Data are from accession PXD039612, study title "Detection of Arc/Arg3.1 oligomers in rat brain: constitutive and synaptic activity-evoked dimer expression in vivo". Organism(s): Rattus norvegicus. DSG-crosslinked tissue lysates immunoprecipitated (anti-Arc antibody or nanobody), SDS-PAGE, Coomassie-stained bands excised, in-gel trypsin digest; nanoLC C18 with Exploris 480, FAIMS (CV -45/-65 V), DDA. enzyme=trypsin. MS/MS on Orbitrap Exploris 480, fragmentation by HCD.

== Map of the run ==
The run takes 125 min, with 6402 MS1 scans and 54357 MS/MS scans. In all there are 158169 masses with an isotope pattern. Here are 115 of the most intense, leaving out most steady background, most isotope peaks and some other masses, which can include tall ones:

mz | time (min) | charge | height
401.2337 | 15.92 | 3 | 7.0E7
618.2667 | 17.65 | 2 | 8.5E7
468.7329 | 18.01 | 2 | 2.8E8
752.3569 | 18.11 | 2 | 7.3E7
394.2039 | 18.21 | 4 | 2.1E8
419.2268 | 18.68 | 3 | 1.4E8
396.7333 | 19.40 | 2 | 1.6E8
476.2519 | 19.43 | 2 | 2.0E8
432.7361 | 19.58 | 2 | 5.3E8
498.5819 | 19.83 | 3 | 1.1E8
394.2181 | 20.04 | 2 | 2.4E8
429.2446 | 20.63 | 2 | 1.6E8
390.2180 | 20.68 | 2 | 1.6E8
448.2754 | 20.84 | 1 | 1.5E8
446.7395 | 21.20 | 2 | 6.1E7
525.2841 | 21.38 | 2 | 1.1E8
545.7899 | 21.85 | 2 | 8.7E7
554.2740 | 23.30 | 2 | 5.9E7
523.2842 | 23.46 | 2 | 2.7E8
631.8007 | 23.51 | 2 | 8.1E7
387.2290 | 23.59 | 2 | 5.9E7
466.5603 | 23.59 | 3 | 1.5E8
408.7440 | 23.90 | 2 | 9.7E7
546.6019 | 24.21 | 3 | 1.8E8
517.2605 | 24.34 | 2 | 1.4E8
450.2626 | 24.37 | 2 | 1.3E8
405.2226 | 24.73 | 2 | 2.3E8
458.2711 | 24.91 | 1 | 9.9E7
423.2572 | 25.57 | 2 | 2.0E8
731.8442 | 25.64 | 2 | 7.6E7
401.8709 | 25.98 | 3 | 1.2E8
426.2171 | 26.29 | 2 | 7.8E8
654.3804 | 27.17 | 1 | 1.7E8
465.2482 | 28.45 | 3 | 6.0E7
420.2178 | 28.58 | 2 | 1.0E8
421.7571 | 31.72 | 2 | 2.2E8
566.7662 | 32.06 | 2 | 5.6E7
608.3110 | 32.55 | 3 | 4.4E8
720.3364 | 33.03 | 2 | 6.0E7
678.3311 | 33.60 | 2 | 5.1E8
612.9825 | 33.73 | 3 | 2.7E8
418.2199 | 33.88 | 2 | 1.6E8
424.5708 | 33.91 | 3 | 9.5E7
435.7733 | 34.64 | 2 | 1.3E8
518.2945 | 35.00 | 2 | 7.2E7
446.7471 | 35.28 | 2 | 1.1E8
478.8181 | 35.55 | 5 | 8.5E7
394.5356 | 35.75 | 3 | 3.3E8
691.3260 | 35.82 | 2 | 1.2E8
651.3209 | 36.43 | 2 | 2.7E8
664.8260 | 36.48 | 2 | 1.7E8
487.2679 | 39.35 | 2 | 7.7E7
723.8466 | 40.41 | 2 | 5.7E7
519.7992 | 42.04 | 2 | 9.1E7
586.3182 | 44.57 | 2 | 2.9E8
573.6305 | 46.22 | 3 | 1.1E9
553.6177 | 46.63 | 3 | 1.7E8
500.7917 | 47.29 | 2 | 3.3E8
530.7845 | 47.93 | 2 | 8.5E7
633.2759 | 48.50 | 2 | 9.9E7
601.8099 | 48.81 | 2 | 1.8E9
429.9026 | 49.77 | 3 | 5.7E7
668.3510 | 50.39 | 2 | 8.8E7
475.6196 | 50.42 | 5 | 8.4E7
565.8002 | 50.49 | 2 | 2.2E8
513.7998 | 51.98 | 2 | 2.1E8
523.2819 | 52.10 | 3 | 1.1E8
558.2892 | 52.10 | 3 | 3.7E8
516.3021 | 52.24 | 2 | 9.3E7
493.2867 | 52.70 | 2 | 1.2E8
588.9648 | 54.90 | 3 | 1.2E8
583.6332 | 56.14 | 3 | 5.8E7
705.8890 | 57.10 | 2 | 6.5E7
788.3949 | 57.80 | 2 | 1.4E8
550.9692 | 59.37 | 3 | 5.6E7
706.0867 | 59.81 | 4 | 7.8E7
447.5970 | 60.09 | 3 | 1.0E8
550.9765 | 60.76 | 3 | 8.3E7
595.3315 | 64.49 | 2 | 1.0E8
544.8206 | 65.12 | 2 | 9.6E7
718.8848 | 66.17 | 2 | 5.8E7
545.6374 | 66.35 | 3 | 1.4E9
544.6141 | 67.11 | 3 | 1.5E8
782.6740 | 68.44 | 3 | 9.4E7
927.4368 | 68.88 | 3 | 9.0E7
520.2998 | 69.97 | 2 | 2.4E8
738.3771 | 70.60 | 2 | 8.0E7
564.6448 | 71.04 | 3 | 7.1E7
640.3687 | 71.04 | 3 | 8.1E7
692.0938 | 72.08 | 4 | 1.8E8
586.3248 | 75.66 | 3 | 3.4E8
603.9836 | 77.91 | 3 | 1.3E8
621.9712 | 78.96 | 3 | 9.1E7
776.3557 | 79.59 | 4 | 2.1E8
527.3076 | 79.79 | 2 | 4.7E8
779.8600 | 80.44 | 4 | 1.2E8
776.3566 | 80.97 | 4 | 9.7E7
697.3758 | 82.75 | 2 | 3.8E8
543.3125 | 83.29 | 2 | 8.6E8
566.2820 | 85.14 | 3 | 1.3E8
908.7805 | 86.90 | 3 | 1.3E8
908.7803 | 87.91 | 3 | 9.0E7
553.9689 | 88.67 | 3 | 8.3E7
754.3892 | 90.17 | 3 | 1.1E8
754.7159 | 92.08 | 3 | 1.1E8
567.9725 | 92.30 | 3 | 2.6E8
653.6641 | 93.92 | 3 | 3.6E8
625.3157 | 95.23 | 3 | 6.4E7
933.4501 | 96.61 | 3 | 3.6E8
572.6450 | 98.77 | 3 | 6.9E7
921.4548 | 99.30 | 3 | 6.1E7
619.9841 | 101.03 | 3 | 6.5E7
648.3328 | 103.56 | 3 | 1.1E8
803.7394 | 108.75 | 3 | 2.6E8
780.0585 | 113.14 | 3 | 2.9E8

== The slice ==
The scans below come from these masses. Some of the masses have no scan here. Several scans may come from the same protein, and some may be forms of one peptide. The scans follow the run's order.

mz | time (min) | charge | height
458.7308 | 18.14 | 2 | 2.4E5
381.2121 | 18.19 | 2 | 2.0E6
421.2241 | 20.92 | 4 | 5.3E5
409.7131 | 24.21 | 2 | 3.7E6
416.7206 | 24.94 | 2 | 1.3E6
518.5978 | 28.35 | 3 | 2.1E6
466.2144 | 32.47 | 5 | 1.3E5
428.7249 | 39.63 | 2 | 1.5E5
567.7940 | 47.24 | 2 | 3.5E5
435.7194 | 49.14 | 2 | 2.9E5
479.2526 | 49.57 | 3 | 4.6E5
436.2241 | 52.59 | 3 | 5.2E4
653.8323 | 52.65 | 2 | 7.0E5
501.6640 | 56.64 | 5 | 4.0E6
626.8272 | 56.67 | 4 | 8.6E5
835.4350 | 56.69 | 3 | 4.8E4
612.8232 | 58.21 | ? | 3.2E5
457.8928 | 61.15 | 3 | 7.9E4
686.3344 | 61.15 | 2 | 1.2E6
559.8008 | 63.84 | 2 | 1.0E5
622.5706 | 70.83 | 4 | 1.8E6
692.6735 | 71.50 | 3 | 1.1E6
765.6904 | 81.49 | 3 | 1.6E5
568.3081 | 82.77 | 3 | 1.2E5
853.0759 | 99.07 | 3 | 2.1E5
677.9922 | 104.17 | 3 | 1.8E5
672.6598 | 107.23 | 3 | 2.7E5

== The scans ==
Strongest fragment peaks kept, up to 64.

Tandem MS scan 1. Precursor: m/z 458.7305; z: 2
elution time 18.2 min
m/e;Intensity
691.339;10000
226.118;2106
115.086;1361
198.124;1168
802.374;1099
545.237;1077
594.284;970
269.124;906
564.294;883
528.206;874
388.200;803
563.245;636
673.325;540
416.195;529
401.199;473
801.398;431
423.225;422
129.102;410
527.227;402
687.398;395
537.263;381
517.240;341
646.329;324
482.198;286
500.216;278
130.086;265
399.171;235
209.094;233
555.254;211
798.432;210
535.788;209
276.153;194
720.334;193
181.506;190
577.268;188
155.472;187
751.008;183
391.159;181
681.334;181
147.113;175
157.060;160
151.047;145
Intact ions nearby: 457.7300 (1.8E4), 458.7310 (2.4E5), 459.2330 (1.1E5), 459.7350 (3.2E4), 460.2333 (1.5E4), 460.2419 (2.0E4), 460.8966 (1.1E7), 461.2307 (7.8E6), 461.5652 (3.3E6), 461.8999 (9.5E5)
Fragment assignments:
y1 +K	147.113
y2 +E	276.153
y3 +F	423.225
y4 +N	537.263
y5 +G	594.284
y6 +P	691.339
b2 +PQ	226.118
y1-H2O	129.102
y1-NH3	130.086
y5-NH3	577.268
y6-H2O	673.325
y7-H2O	801.398
y7-NH3	802.374
y7-H2O^2+	401.199
b2-NH3	209.094
a2	198.124
internal PGN	269.124
internal NFE	391.159
internal PGNF	416.195
internal PGNFE	545.237
Putative peptide: PQPGNFEK 99%
From: Sorting and assembly machinery component 50 homolog (Samm50, Q6AXV4)

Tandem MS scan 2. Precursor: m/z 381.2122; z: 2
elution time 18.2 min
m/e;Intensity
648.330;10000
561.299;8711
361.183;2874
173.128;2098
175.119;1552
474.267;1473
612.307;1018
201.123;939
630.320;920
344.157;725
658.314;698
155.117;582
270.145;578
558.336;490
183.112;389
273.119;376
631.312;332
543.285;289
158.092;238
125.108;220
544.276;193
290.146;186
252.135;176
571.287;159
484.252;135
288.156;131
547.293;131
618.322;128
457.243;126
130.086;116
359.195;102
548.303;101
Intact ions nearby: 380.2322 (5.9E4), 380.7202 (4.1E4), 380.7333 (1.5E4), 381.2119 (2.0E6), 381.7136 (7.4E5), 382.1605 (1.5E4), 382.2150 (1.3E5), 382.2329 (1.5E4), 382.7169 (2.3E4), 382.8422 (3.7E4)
Fragment assignments:
y1 +R	175.119
y2 +D	290.146
y3 +A	361.183
y4 +I	474.267
y5 +S	561.299
y6 +S	648.330
b2 +LS	201.123
b3 +S	288.156
y1-NH3	158.092
y2-NH3	273.119
y3-NH3	344.157
y4-NH3	457.243
y5-H2O	543.285
y5-NH3	544.276
y6-H2O	630.320
b2-H2O	183.112
b3-H2O	270.145
a2	173.128
internal SSIA	359.195
Putative peptide: LSSIADR 99%
From: Sorting and assembly machinery component 50 homolog (Samm50, Q6AXV4)

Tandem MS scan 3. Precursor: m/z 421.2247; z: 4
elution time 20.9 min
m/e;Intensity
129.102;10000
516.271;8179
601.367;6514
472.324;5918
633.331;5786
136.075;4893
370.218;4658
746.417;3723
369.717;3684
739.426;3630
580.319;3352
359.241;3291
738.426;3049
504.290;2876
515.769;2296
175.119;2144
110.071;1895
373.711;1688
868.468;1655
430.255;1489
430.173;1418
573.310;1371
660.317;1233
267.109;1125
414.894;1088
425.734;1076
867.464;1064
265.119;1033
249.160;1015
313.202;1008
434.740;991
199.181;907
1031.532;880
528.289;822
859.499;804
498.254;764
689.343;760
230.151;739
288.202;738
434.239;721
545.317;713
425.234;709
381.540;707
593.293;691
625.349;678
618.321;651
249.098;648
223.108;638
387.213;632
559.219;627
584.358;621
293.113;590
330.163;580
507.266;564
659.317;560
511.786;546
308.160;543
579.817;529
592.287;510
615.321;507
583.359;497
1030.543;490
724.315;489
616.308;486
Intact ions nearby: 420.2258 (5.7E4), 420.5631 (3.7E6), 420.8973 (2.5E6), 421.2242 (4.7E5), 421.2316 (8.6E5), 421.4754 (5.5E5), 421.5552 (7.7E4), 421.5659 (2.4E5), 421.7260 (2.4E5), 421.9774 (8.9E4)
Fragment assignments:
y4	504.290
y5 +E	633.331
y6 +L	746.417
y6^2+	373.711
y7 +L	859.499
y7^2+	430.255
y8^2+ +Y	511.786
b6	660.317
y1-H2O	129.102
y5-H2O	615.321
y5-NH3	616.308
y5-H2O^2+	308.160
b9-H2O	1031.532
b9-H2O^2+	516.271
immonium Y	136.075
Putative peptide: VKEESSYLLESNRK 90%
From: Protein RUFY3 (Rufy3, Q5FVJ0)

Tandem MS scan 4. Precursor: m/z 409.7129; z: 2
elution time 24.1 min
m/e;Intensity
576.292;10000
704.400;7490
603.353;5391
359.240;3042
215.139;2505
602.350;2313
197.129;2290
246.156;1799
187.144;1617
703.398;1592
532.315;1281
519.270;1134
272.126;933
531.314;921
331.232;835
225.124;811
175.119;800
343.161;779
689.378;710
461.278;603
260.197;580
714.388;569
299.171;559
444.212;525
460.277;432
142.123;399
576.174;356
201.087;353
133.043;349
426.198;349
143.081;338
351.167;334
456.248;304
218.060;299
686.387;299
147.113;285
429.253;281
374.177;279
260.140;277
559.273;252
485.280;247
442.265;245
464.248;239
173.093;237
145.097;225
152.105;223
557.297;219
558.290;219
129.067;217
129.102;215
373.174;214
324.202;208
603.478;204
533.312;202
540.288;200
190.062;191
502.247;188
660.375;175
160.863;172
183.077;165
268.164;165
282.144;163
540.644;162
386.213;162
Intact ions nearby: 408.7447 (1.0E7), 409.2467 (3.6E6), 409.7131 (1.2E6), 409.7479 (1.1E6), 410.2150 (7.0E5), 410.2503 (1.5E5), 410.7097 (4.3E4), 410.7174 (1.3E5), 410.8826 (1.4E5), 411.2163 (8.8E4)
Fragment assignments:
y1 +R	175.119
y2 +A	246.156
y3 +L	359.240
y4 +C[Carbamidomethyl]	519.270
y4^2+	260.140
y5 +G	576.292
y6 +L	689.378
y4-NH3	502.247
b2-H2O	225.124
b3-H2O	282.144
a2	215.139
immonium C(cam)	133.043
Putative peptide: ELGC[Carbamidomethyl]LAR 99%
From: Sorting and assembly machinery component 50 homolog (Samm50, Q6AXV4)
Probable co-eluting peptide: ITAAEALK, 2+, precursor 408.74. Ions: y1 147.113, y2 260.197, y3 331.232, y4 460.277, y5 531.314, y6 602.350, y7 703.398

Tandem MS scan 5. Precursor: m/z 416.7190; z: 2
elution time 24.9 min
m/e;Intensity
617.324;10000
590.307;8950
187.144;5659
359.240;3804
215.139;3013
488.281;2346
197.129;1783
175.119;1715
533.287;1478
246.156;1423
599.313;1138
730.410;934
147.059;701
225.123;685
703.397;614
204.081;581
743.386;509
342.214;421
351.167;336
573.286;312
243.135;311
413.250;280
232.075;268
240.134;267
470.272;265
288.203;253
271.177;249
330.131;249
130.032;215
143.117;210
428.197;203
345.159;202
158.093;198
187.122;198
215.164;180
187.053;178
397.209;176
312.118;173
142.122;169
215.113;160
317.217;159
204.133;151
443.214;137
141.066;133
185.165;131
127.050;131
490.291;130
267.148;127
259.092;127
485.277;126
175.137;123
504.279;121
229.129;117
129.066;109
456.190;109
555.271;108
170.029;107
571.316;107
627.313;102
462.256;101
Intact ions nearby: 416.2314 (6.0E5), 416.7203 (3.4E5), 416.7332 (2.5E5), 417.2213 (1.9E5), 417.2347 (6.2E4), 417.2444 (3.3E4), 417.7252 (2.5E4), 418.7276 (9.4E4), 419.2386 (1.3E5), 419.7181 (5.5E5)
Against scan 4, the neutral mass is about 14.01 Da heavier. The peaks in common include that scan's y1, y2 and y3. Shifted by that mass, divided by the ion's charge: scan 4's y4 to 533.287, y4^2+ to 267.148, y5 to 590.307, y6 to 703.397.
Fragment assignments:
y1 +R	175.119
y2 +A	246.156
y3 +L	359.240
y4 +C[Propionamide]	533.287
y4^2+	267.148
y5 +G	590.307
y6 +L	703.397
b2 +EL	243.135
y1-NH3	158.093
y2-NH3	229.129
y3-NH3	342.214
y5-NH3	573.286
b2-H2O	225.123
b4-H2O	456.190
a2	215.139
internal GC[Propionamide]-CO	204.081
internal GC[Propionamide]	232.075
internal LGC[Propionamide]	345.159
Putative peptide: ELGC[Propionamide]LAR 90%
From: Sorting and assembly machinery component 50 homolog (Samm50, Q6AXV4)

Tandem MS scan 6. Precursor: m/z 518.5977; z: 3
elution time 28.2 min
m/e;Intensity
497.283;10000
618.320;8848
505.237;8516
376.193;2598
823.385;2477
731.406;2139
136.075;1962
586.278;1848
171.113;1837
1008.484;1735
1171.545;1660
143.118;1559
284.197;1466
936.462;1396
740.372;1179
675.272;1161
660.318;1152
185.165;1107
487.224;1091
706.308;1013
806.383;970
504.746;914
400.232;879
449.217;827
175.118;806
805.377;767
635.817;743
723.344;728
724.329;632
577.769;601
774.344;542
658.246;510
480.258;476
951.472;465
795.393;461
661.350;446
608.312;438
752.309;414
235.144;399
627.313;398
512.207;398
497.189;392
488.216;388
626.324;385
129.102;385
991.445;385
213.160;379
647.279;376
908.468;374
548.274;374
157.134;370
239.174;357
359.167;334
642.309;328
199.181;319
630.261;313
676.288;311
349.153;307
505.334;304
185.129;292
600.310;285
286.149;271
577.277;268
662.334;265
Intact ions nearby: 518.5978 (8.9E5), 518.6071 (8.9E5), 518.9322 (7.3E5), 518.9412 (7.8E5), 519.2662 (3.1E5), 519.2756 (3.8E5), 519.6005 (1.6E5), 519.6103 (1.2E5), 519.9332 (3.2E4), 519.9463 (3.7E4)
Relative to scan 3, the neutral mass is about 128.10 Da lighter. Shared peaks include scan 3's b6. Moved by the same mass: that scan's y4 to 376.193 (y3 here), y5 to 505.237 (y4 here), y6 to 618.320 (y5 here), y7 to 731.406 (y6 here).
Fragment assignments:
y1 +R	175.118
y3 +SN	376.193
y4 +E	505.237
y5 +L	618.320
y6 +L	731.406
b6	660.318
b7 +Y	823.385
b8 +L	936.462
y3-NH3	359.167
y4-H2O	487.224
y4-NH3	488.216
y5-H2O	600.310
b6-H2O	642.309
b7-H2O	805.377
a7	795.393
a8	908.468
immonium Y	136.075
Putative peptide: VKEESSYLLESNR 99%
From: Protein RUFY3 (Rufy3, Q5FVJ0)

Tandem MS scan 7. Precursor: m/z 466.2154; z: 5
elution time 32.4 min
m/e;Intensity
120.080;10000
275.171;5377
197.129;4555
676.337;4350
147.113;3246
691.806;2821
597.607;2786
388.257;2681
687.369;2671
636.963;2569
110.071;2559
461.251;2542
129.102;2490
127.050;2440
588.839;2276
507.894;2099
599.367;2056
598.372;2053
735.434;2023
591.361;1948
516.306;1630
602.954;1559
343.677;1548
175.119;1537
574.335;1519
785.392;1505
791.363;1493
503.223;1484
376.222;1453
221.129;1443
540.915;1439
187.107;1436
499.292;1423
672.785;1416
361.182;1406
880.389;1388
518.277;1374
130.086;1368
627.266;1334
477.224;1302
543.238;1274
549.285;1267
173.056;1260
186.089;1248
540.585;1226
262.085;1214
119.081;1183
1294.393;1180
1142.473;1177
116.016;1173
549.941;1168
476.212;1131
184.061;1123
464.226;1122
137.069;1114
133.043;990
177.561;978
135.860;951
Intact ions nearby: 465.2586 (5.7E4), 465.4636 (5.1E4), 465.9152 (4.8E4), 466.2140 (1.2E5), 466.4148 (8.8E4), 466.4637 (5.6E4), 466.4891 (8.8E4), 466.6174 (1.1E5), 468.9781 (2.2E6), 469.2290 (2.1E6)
Fragment assignments: nothing assigned
Putative peptide: unassigned

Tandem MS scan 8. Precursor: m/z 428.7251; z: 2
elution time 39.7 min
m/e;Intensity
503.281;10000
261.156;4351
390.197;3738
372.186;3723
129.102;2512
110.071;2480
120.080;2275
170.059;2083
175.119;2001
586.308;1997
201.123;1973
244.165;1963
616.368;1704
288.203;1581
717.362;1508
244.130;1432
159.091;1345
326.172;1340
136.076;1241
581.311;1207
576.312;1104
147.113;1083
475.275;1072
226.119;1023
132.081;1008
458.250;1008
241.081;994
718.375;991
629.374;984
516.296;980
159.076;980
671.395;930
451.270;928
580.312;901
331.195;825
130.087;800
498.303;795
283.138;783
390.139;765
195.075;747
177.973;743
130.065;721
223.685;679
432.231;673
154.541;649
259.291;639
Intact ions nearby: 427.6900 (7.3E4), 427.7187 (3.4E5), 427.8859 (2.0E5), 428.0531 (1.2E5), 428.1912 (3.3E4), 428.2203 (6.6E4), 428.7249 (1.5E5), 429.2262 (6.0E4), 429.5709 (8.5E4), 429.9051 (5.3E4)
Fragment assignments:
y1 +K	147.113
y2 +N	261.156
y3 +E	390.197
y4 +L	503.281
y5 +I	616.368
b2 +[Gln->pyro-Glu]-QE	241.081
y1-H2O	129.102
y1-NH3	130.087
y2-NH3	244.130
y3-H2O	372.186
a3	326.172
Putative peptide: [Gln->pyro-Glu]-QEILENK 99%
From: Sorting and assembly machinery component 50 homolog (Samm50, Q6AXV4) (or a close relative)

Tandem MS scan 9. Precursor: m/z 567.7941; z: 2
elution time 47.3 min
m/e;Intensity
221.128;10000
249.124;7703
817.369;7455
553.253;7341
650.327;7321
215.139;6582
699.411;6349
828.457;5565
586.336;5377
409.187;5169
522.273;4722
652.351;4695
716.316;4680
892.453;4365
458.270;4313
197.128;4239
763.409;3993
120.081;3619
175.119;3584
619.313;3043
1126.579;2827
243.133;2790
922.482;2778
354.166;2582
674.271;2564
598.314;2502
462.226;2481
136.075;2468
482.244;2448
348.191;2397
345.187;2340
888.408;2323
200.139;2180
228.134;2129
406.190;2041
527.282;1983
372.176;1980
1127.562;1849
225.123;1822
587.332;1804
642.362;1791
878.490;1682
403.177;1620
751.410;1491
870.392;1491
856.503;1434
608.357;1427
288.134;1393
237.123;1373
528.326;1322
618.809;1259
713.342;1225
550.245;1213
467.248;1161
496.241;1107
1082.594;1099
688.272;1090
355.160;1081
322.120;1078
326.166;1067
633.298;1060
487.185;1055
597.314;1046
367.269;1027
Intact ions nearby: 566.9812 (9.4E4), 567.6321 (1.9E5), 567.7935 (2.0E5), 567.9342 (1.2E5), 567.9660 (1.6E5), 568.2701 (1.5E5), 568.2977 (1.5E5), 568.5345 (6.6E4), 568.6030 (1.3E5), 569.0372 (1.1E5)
Fragment assignments:
y1 +R	175.119
y3 +SM[Oxidation]	409.187
y4 +I	522.273
y5 +Q	650.327
y6 +L	763.409
y7 +E	892.453
b2 +EL	243.133
b3 +E	372.176
y3-CH4SO	345.187
y4-CH4SO	458.270
y5-NH3	633.298
y6-CH4SO	699.411
y7-CH4SO	828.457
b2-H2O	225.123
b3-H2O	354.166
b4-H2O	467.248
a2	215.139
Putative peptide: ELELQISM[Oxidation]R 99%
From: Protein RUFY3 (Rufy3, Q5FVJ0)

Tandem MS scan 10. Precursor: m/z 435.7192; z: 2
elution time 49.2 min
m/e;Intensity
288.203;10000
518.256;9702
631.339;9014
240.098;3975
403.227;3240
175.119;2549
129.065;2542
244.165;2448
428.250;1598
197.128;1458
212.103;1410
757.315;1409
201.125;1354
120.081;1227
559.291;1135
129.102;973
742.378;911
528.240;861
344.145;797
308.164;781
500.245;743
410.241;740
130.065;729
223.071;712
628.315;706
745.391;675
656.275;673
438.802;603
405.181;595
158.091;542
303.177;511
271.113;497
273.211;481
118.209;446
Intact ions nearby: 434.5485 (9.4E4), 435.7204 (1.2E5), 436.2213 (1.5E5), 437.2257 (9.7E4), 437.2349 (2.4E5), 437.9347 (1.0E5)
Fragment assignments:
y1 +R	175.119
y2 +L	288.203
y3 +D	403.227
y4 +D	518.256
y5 +L	631.339
b2 +[Gln->pyro-Glu]-QQ	240.098
y1-NH3	158.091
y4-H2O	500.245
y6-NH3	742.378
b2-NH3	223.071
a2	212.103
internal LDD	344.145
Putative peptide: [Gln->pyro-Glu]-QQLDDLR 99%
From: Protein RUFY3 (Rufy3, Q5FVJ0)

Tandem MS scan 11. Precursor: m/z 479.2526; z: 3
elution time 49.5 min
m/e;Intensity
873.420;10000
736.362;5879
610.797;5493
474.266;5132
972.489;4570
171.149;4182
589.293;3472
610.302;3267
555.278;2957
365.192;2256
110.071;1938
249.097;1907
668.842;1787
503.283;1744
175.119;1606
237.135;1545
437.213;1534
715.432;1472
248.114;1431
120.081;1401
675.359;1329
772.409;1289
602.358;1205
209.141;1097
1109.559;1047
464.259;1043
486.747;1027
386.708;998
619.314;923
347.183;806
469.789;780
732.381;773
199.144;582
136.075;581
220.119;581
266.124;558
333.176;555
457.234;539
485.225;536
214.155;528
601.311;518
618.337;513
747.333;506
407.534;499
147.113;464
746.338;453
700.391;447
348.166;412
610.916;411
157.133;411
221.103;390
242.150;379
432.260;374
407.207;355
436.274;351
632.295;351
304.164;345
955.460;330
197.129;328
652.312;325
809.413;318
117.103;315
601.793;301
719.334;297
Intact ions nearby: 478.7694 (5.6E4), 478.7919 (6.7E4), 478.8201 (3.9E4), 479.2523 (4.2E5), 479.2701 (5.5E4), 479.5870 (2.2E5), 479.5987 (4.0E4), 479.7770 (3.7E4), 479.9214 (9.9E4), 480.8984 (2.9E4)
Fragment assignments:
y1 +R	175.119
y2 +E	304.164
y4 +GL	474.266
y5 +D	589.293
y6 +F	736.362
y7 +H	873.420
y7^2+	437.213
y8 +V	972.489
y8^2+	486.747
y9 +H	1109.559
y9^2+	555.278
y10^2+ +Q	619.314
y11^2+ +V	668.842
b2 +VV	199.144
b4 +QH	464.259
b6 +VH	700.391
y6-NH3	719.334
y8-NH3	955.460
y10-H2O^2+	610.302
y10-NH3^2+	610.797
a2	171.149
internal HV-CO	209.141
internal HV	237.135
internal QH	266.124
internal VQH	365.192
immonium H	110.071
immonium F	120.081
Putative peptide: VVQHVHFDGLER 99%
From: Sorting and assembly machinery component 50 homolog (Samm50, Q6AXV4)

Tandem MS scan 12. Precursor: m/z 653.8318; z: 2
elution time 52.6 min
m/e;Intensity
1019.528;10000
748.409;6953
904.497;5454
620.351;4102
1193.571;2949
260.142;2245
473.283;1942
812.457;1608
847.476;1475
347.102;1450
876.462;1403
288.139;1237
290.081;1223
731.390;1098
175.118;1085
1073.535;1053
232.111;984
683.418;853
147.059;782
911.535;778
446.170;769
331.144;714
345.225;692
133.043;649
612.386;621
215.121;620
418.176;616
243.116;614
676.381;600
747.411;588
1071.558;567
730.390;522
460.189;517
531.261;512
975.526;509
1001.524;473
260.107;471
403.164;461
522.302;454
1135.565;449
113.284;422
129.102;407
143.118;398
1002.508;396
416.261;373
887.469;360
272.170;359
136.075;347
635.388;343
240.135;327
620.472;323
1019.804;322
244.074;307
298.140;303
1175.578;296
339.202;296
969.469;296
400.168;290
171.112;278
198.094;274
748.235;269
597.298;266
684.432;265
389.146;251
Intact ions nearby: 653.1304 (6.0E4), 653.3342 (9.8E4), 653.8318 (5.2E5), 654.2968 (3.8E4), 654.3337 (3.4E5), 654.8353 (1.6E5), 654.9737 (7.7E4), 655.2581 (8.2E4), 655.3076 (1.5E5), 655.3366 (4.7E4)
Fragment assignments:
y1 +R	175.118
y3 +GI	345.225
y4 +A	416.261
y5 +G	473.283
y6 +F	620.351
y7 +Q	748.409
y8 +V	847.476
y9 +G	904.497
y10 +D	1019.528
y11 +C[Propionamide]	1193.571
b2 +IC[Propionamide]	288.139
b3 +D	403.164
b4 +G	460.189
y7-NH3	731.390
y9-NH3	887.469
y10-H2O	1001.524
y10-NH3	1002.508
a2	260.142
internal GI-CO	143.118
internal GI	171.112
internal C[Propionamide]D	290.081
internal C[Propionamide]DG	347.102
internal C[Propionamide]DGV	446.170
Putative peptide: IC[Propionamide]DGVQFGAGIR 90%
From: Sorting and assembly machinery component 50 homolog (Samm50, Q6AXV4)

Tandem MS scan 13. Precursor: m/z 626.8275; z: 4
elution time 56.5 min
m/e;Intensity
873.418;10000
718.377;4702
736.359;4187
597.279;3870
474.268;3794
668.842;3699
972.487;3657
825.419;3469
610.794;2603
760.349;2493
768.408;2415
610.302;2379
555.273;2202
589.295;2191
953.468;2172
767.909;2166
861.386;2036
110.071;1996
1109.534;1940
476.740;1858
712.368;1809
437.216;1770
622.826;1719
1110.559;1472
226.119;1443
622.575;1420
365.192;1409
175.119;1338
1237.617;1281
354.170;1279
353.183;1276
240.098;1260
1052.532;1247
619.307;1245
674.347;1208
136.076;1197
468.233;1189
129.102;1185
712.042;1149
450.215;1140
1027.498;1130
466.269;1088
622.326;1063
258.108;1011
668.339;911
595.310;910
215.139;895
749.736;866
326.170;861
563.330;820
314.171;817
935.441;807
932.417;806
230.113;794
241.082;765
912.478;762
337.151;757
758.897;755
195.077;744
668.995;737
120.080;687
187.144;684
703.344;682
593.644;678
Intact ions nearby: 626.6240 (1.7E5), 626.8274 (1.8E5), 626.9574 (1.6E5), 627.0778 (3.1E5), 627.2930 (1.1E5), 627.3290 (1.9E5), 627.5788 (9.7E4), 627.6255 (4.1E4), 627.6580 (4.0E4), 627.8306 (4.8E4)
Against scan 11, the neutral mass is about 1068.54 Da heavier. The peaks in common include that scan's y6, y7, y7^2+, y8, y9, y9^2+, y10^2+ and y11^2+.
Fragment assignments:
y1 +R	175.119
y4 +GLE	474.268
y5 +D	589.295
y6 +F	736.359
y7 +H	873.418
y7^2+	437.216
y8 +V	972.487
y9 +H	1109.534
y9^2+	555.273
y10 +Q	1237.617
y10^2+	619.307
y11^2+ +V	668.842
y12^2+ +V	718.377
y13^2+ +V	767.909
y14^2+ +D	825.419
y17^3+ +ENK	674.347
y18^3+ +L	712.042
y19^3+ +I	749.736
b2 +QE	258.108
y10-H2O^2+	610.302
y10-NH3^2+	610.794
y13-H2O^2+	758.897
b2-H2O	240.098
b2-NH3	241.082
b3-H2O	353.183
b3-NH3	354.170
b4-H2O	466.269
b5-H2O	595.310
b8-NH3	953.468
b8-H2O^2+	476.740
b9-NH3	1052.532
a2	230.113
prec-H2O^4+	622.326
prec-NH3^4+	622.575
internal DVV	314.171
internal VQH	365.192
immonium H	110.071
immonium F	120.080
prec-NH3^4+ iso1	622.826
y13^2+ iso1	768.408
Putative peptide: QEILENKDVVVQHVHFDGLER 99%
From: Sorting and assembly machinery component 50 homolog (Samm50, Q6AXV4)

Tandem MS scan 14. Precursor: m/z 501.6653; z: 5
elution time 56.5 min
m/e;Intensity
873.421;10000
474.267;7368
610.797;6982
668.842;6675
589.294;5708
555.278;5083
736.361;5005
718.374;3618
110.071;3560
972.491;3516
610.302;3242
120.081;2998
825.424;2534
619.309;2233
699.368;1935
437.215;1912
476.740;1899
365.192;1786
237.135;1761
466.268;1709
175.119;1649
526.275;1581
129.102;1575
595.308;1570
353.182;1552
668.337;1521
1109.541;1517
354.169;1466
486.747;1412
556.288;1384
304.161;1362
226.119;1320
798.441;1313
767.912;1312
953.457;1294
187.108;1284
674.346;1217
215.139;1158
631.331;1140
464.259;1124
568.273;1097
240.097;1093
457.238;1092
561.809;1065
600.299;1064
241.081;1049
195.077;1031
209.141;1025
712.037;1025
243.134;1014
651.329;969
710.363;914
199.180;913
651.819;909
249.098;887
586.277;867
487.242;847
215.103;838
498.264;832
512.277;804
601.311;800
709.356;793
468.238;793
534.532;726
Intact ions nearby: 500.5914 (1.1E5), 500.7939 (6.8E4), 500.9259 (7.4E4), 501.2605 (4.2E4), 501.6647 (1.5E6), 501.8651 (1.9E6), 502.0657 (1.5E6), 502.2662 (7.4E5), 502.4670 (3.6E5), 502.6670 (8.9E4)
Same neutral mass as scan 13, at another charge and at about the same time. The peaks in common include that scan's y9^2+, y10^2+, y11^2+, y12^2+, y13^2+, y14^2+, y17^3+ and y18^3+.
Fragment assignments:
y1 +R	175.119
y2 +E	304.161
y4 +GL	474.267
y5 +D	589.294
y6 +F	736.361
y7 +H	873.421
y7^2+	437.215
y8 +V	972.491
y8^2+	486.747
y9 +H	1109.541
y9^2+	555.278
y10^2+ +Q	619.309
y11^2+ +V	668.842
y12^2+ +V	718.374
y13^2+ +V	767.912
y13^3+	512.277
y14^2+ +D	825.424
y16^3+ +NK	631.331
y17^3+ +E	674.346
y18^3+ +L	712.037
y4-NH3	457.238
y10-H2O^2+	610.302
y10-NH3^2+	610.797
b2-H2O	240.097
b2-NH3	241.081
b3-H2O	353.182
b3-NH3	354.169
b4-H2O	466.268
b5-H2O	595.308
b6-H2O	709.356
b8-NH3	953.457
b8-H2O^2+	476.740
b9-H2O^2+	526.275
prec-NH3^5+	498.264
internal DV-CO	187.108
internal HV-CO	209.141
internal DV	215.103
internal EI-CO	215.139
internal HV	237.135
internal EI	243.134
internal VQH	365.192
internal VVQH	464.259
immonium H	110.071
immonium F	120.081
Putative peptide: QEILENKDVVVQHVHFDGLER 99%
From: Sorting and assembly machinery component 50 homolog (Samm50, Q6AXV4)

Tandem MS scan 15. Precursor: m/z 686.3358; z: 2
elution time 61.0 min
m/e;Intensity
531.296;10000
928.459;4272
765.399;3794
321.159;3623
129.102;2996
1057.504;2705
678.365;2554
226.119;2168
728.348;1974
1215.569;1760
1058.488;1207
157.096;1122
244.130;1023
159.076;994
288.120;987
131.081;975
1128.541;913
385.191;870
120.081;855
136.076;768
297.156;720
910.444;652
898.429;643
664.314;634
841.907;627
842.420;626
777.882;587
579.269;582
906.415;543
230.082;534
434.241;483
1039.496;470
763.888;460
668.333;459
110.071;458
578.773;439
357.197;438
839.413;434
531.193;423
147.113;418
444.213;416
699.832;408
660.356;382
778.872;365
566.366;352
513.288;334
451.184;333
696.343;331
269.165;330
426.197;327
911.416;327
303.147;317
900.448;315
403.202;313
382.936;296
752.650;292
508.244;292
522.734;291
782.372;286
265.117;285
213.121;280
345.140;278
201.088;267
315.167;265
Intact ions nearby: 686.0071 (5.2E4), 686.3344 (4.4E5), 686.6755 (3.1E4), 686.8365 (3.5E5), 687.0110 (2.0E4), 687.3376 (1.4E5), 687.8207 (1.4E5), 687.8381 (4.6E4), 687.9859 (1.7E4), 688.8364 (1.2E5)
Fragment assignments:
y1 +K	147.113
y2 +C[Propionamide]	321.159
y3 +L	434.241
y4 +P	531.296
y5 +F	678.365
y6 +S	765.399
y7 +Y	928.459
y8 +E	1057.504
y9 +A	1128.541
y10 +S	1215.569
b2 +GV	157.096
b3 +S	244.130
b4 +A	315.167
b5 +E	444.213
y2-H2O	303.147
y4-H2O	513.288
y7-H2O	910.444
y8-H2O	1039.496
b3-H2O	226.119
b4-H2O	297.156
b5-H2O	426.197
a2	129.102
internal SA-CO	131.081
internal SA	159.076
internal AE	201.088
internal SAE	288.120
internal PLC[Propionamide]	385.191
internal SAEY	451.184
immonium F	120.081
immonium Y	136.076
Putative peptide: GVSAEYSFPLC[Propionamide]K 90%
From: Sorting and assembly machinery component 50 homolog (Samm50, Q6AXV4)

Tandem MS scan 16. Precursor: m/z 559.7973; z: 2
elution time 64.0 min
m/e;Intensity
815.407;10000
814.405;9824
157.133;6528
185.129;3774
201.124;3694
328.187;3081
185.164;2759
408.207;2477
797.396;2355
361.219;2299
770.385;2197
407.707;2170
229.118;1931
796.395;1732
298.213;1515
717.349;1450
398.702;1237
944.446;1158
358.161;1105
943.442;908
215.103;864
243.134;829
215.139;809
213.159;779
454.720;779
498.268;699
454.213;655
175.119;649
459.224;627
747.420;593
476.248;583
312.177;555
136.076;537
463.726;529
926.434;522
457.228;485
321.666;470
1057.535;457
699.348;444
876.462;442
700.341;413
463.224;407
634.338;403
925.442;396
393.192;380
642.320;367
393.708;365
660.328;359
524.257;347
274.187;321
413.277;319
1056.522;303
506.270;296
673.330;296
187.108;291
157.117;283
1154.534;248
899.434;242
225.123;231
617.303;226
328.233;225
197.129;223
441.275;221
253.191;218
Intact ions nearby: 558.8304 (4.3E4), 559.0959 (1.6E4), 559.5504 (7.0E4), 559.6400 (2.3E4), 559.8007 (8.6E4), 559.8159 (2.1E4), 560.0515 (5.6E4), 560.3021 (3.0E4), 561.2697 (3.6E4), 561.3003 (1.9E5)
Against scan 9, the neutral mass is about 15.99 Da lighter. The peaks in common include scan 9's b2 and y1. Moved by the same mass: that scan's y3 to 393.192, y5 to 634.338, y6 to 747.420, y7 to 876.462.
Fragment assignments:
y1 +R	175.119
y3 +SM	393.192
y5 +QI	634.338
y6 +L	747.420
y7 +E	876.462
b2 +EL	243.134
y5-NH3	617.303
b2-H2O	225.123
a2	215.139
Putative peptide: ELELQISMR 90%
From: Protein RUFY3 (Rufy3, Q5FVJ0)

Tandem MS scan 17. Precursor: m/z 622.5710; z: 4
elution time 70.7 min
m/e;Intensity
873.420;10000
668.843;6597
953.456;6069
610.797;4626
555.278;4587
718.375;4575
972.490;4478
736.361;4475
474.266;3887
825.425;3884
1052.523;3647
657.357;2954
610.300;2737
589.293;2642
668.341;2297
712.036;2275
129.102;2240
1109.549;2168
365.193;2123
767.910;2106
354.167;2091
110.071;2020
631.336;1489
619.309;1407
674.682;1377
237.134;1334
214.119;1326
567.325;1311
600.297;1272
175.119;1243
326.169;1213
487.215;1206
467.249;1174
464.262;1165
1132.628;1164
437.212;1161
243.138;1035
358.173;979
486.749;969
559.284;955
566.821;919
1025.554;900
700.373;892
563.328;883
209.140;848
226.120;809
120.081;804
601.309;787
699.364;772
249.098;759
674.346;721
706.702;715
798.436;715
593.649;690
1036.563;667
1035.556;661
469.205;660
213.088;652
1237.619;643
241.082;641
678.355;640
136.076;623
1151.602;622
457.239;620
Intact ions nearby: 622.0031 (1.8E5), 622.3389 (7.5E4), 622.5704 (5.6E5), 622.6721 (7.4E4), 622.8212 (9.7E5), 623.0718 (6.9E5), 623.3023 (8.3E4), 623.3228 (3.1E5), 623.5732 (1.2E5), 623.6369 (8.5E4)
Compared with scan 13, this peptide measures about 17.03 Da lighter. Shared peaks include scan 13's y10, y10^2+, y11^2+, y12^2+, y13^2+, y14^2+, y17^3+ and y18^3+. Moved by the same mass: scan 13's b2 to 241.082.
Fragment assignments:
y1 +R	175.119
y4 +GLE	474.266
y5 +D	589.293
y6 +F	736.361
y7 +H	873.420
y7^2+	437.212
y8 +V	972.490
y8^2+	486.749
y9 +H	1109.549
y9^2+	555.278
y10 +Q	1237.619
y10^2+	619.309
y11^2+ +V	668.843
y12^2+ +V	718.375
y13^2+ +V	767.910
y14^2+ +D	825.425
y16^3+ +NK	631.336
y17^3+ +E	674.346
y18^3+ +L	712.036
b2 +[Gln->pyro-Glu]-QE	241.082
b3 +I	354.167
b4 +L	467.249
b8	953.456
b9 +V	1052.523
b10 +V	1151.602
y4-NH3	457.239
y10-H2O^2+	610.300
y10-NH3^2+	610.797
a2	213.088
a3	326.169
internal HV-CO	209.140
internal HV	237.134
internal NKD	358.173
internal VQH	365.193
internal VVQH	464.262
internal ENKD	487.215
immonium H	110.071
immonium F	120.081
y17^3+ iso1	674.682
Putative peptide: [Gln->pyro-Glu]-QEILENKDVVVQHVHFDGLER 99%
From: Sorting and assembly machinery component 50 homolog (Samm50, Q6AXV4)

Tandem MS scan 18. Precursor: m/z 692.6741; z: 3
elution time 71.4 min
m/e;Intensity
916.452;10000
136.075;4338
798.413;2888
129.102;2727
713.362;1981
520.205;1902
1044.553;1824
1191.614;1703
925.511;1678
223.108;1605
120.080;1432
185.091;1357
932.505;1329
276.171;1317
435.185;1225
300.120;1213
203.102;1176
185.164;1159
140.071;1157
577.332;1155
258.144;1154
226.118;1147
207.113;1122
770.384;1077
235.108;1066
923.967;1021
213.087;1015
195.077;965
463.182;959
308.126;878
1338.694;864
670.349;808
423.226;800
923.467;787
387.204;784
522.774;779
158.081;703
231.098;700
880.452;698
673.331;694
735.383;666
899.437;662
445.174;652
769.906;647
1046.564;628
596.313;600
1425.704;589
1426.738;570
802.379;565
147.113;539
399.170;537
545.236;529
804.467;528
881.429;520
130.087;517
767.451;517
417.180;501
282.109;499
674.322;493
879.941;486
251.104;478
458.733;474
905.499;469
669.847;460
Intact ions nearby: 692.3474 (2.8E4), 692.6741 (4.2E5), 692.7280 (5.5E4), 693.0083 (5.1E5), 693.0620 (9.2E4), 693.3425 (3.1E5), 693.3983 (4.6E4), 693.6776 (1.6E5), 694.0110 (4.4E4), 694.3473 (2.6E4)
Fragment assignments:
y1 +K	147.113
y3 +FE	423.226
y8	916.452
y8^2+	458.733
y9 +K	1044.553
y9^2+	522.774
y10 +F	1191.614
y10^2+	596.313
y11 +F	1338.694
y11^2+	669.847
y12 +S	1425.704
y12^2+	713.362
y13^2+ +L	769.906
y14^2+ +G	798.413
y15^2+ +Y	879.941
y16^2+ +S	923.467
b2 +ET	231.098
b14^2+	770.384
y1-H2O	129.102
y1-NH3	130.087
y2-H2O	258.144
y6-H2O	673.331
y6-NH3	674.322
y7-NH3	802.379
y8-NH3	899.437
b2-H2O	213.087
b3-H2O	300.120
b4-H2O	463.182
b5-H2O	520.205
a2	203.102
internal SF-CO	207.113
internal SY-CO	223.108
internal PQ	226.118
internal SF	235.108
internal SY	251.104
internal FK	276.171
internal SYG	308.126
internal PGNFE	545.236
immonium F	120.080
immonium Y	136.075
y16^2+ iso1	923.967
Putative peptide: ETSYGLSFFKPQPGNFEK 99%
From: Sorting and assembly machinery component 50 homolog (Samm50, Q6AXV4)

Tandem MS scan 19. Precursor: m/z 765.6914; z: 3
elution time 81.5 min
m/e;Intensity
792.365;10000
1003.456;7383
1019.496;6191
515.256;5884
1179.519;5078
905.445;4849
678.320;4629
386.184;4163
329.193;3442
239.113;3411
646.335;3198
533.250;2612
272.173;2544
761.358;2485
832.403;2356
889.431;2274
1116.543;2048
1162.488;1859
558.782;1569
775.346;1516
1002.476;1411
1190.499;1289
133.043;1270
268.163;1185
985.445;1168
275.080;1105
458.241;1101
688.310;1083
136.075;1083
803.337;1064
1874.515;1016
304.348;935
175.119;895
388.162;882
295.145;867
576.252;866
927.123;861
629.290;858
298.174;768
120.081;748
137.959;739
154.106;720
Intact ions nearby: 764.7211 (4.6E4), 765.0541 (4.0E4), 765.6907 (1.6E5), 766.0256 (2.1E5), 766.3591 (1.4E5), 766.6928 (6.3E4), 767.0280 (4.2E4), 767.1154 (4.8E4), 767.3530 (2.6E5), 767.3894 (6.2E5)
Fragment assignments:
y1 +R	175.119
y2 +P	272.173
y3 +G	329.193
y4 +E	458.241
y5 +G	515.256
y6 +Y	678.320
y7 +N	792.365
y8 +L	905.445
y9 +N	1019.496
y10 +C[Carbamidomethyl]	1179.519
b2 +TH	239.113
b3 +F	386.184
b4 +F	533.250
b5 +L	646.335
b6 +N[Deamidated]	761.358
b7 +A	832.403
b8 +G	889.431
b9 +N	1003.456
b10 +L	1116.543
b10^2+	558.782
y7-NH3	775.346
y9-NH3	1002.476
y10-NH3	1162.488
b9-H2O	985.445
internal C[Carbamidomethyl]N	275.080
internal FF	295.145
internal NLC[Carbamidomethyl]	388.162
immonium F	120.081
immonium C(cam)	133.043
immonium Y	136.075
Putative peptide: THFFLN[Deamidated]AGNLC[Carbamidomethyl]NLNYGEGPR 99%
From: Sorting and assembly machinery component 50 homolog (Samm50, Q6AXV4)

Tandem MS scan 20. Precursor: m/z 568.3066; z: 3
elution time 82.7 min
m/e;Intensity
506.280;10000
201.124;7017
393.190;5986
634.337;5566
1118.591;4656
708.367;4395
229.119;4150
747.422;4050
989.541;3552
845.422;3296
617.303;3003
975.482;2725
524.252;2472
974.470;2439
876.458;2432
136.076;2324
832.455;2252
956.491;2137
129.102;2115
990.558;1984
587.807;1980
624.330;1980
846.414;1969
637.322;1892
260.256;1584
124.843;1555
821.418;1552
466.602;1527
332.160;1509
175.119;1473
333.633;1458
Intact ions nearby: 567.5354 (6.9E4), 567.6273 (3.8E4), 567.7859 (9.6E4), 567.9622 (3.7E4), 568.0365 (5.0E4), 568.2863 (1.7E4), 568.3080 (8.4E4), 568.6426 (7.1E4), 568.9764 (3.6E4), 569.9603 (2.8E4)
Against scan 16, the neutral mass is about 584.32 Da heavier. Shared peaks include scan 16's y1, y3, y5, y6 and y7.
Fragment assignments:
y1 +R	175.119
y3 +SM	393.190
y4 +I	506.280
y5 +Q	634.337
y6 +L	747.422
y7 +E	876.458
y8 +L	989.541
y9 +E	1118.591
b2 +LD	229.119
b8	956.491
y5-NH3	617.303
a2	201.124
Putative peptide: LDVEKELELQISMR 99%
From: Protein RUFY3 (Rufy3, Q5FVJ0)

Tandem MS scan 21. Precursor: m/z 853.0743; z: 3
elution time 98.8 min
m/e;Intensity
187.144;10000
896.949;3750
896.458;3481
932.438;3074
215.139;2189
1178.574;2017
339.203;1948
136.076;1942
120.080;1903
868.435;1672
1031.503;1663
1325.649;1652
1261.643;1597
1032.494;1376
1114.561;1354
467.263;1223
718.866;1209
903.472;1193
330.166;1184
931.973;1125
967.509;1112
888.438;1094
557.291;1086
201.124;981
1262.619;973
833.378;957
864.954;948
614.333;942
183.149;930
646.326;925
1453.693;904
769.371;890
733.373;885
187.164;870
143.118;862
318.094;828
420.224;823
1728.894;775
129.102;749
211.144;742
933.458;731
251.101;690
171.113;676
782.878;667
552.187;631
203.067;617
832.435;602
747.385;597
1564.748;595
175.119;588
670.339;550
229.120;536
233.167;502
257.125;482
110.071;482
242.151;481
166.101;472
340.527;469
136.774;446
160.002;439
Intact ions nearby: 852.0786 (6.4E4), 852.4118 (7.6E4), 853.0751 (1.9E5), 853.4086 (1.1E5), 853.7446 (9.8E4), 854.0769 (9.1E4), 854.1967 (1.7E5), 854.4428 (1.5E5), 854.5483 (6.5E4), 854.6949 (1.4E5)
Fragment assignments:
y3 +C[Carbamidomethyl]LK	420.224
y4 +H	557.291
y6 +M[Oxidation]E	833.378
y7 +V	932.438
y8 +V	1031.503
y9 +F	1178.574
y10 +F	1325.649
y11 +Q	1453.693
y14^2+ +PLQ	896.458
y15^2+ +A	931.973
b2 +TL	215.139
b3 +D	330.166
y1-H2O	129.102
y6-CH4SO	769.371
y7-CH4SO	868.435
y8-CH4SO	967.509
y10-CH4SO	1261.643
y12-NH3	1564.748
y12-NH3^2+	782.878
a2	187.144
internal PL-CO	183.149
internal LD-CO	201.124
internal DS	203.067
internal PL	211.144
internal LD	229.120
internal LQ	242.151
internal QQ	257.125
internal DSD	318.094
internal PLQ	339.203
internal PLQQ	467.263
internal PLQQF	614.333
immonium H	110.071
immonium F	120.080
immonium Y	136.076
Putative peptide: TLDSDYAPLQQFFVVM[Oxidation]EHC[Carbamidomethyl]LK 99%
From: Protein RUFY3 (Rufy3, Q5FVJ0)

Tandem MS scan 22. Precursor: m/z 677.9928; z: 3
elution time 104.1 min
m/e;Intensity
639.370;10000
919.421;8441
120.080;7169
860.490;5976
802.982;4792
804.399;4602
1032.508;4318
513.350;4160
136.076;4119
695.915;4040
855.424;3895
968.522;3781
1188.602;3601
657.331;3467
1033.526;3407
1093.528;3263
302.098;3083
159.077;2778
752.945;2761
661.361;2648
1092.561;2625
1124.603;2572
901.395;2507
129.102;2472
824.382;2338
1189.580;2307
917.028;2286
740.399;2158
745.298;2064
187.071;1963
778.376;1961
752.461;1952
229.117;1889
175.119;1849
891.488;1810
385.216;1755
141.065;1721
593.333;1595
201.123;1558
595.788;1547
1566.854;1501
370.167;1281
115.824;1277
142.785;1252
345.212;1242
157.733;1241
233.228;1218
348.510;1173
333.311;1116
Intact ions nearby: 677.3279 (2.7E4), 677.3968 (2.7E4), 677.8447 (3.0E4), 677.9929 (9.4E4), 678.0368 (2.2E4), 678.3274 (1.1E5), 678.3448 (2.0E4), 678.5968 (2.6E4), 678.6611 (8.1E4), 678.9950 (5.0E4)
Fragment assignments:
y5	657.331
y6 +F	804.399
y7 +D	919.421
y8 +I	1032.508
y10 +GV	1188.602
b2 +GE	187.071
b3 +D	302.098
b7	745.298
b9 +VG	901.395
y1-H2O	129.102
y5-CH4SO	593.333
y6-CH4SO	740.399
y7-CH4SO	855.424
y10-CH4SO	1124.603
a2	159.077
immonium F	120.080
immonium Y	136.076
Putative peptide: GEDLDSQVGVIDFSM[Oxidation]YLK 99%
From: Protein RUFY3 (Rufy3, Q5FVJ0)

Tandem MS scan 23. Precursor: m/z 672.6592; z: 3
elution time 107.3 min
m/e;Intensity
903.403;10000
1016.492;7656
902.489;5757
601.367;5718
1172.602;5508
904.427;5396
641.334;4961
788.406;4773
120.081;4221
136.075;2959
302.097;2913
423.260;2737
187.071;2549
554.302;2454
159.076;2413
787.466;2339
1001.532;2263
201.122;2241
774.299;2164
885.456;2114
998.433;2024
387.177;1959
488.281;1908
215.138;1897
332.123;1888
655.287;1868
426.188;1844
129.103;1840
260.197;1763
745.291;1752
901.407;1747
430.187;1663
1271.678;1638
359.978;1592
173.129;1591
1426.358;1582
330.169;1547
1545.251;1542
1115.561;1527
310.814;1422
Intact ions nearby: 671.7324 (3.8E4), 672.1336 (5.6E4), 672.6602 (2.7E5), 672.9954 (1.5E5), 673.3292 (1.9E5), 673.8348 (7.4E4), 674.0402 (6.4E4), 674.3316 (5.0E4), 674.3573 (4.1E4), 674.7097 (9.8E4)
Relative to scan 22, the neutral mass is about 16.00 Da lighter. Recurring here: scan 22's b2, b3, b7 and b9. Shifted by that mass: scan 22's y5 to 641.334, y6 to 788.406, y8 to 1016.492, y10 to 1172.602.
Fragment assignments:
y2 +LK	260.197
y3 +Y	423.260
y4 +M	554.302
y5 +S	641.334
y6 +F	788.406
y8 +ID	1016.492
y9 +V	1115.561
y10 +G	1172.602
y11 +V	1271.678
b2 +GE	187.071
b3 +D	302.097
b7	745.291
b9 +VG	901.407
y1-H2O	129.103
a2	159.076
immonium F	120.081
immonium Y	136.075
Putative peptide: GEDLDSQVGVIDFSMYLK 99%
From: Protein RUFY3 (Rufy3, Q5FVJ0)

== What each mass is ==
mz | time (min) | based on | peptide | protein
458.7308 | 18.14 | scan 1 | PQPGNFEK | Samm50
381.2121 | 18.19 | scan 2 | LSSIADR | Samm50
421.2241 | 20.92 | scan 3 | VKEESSYLLESNRK | Rufy3
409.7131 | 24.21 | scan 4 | ELGC[Carbamidomethyl]LAR | Samm50
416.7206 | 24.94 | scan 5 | ELGC[Propionamide]LAR | Samm50
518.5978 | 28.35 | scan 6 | VKEESSYLLESNR | Rufy3
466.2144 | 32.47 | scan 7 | no label | -
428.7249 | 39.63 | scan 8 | [Gln->pyro-Glu]-QEILENK | Samm50 (or a close relative)
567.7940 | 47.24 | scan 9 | ELELQISM[Oxidation]R | Rufy3
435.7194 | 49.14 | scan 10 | [Gln->pyro-Glu]-QQLDDLR | Rufy3
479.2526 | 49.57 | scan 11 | VVQHVHFDGLER | Samm50
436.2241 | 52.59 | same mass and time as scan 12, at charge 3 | IC[Propionamide]DGVQFGAGIR | Samm50
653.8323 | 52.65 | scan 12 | IC[Propionamide]DGVQFGAGIR | Samm50
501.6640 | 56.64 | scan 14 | QEILENKDVVVQHVHFDGLER | Samm50
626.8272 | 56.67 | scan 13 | QEILENKDVVVQHVHFDGLER | Samm50
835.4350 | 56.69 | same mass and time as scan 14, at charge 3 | QEILENKDVVVQHVHFDGLER | Samm50
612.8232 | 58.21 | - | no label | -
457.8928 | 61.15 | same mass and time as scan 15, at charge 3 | GVSAEYSFPLC[Propionamide]K | Samm50
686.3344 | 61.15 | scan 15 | GVSAEYSFPLC[Propionamide]K | Samm50
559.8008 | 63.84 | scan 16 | ELELQISMR | Rufy3
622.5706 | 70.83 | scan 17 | [Gln->pyro-Glu]-QEILENKDVVVQHVHFDGLER | Samm50
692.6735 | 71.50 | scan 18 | ETSYGLSFFKPQPGNFEK | Samm50
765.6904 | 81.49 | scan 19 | THFFLN[Deamidated]AGNLC[Carbamidomethyl]NLNYGEGPR | Samm50
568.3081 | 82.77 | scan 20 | LDVEKELELQISMR | Rufy3
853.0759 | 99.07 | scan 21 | TLDSDYAPLQQFFVVM[Oxidation]EHC[Carbamidomethyl]LK | Rufy3
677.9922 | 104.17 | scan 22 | GEDLDSQVGVIDFSM[Oxidation]YLK | Rufy3
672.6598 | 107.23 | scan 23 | GEDLDSQVGVIDFSMYLK | Rufy3

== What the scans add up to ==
- Scans 1, 2, 4, 5, 8, 11, 12, 13, 14, 15, 17, 18 and 19: 10 peptides of Sorting and assembly machinery component 50 homolog (Samm50, Q6AXV4). These scans cover residues 37-57, 169-186, 210-221, 234-240, 330-336, 393-412 and 456-467 of its 469 residues. 1 of the peptides could also come from a close relative.
- Scans 3, 6, 9, 10, 16, 20, 21, 22 and 23: 7 peptides of Protein RUFY3 (Rufy3, Q5FVJ0). These scans cover residues 93-113, 226-243, 316-329, 357-370 and 396-402 of its 469 residues.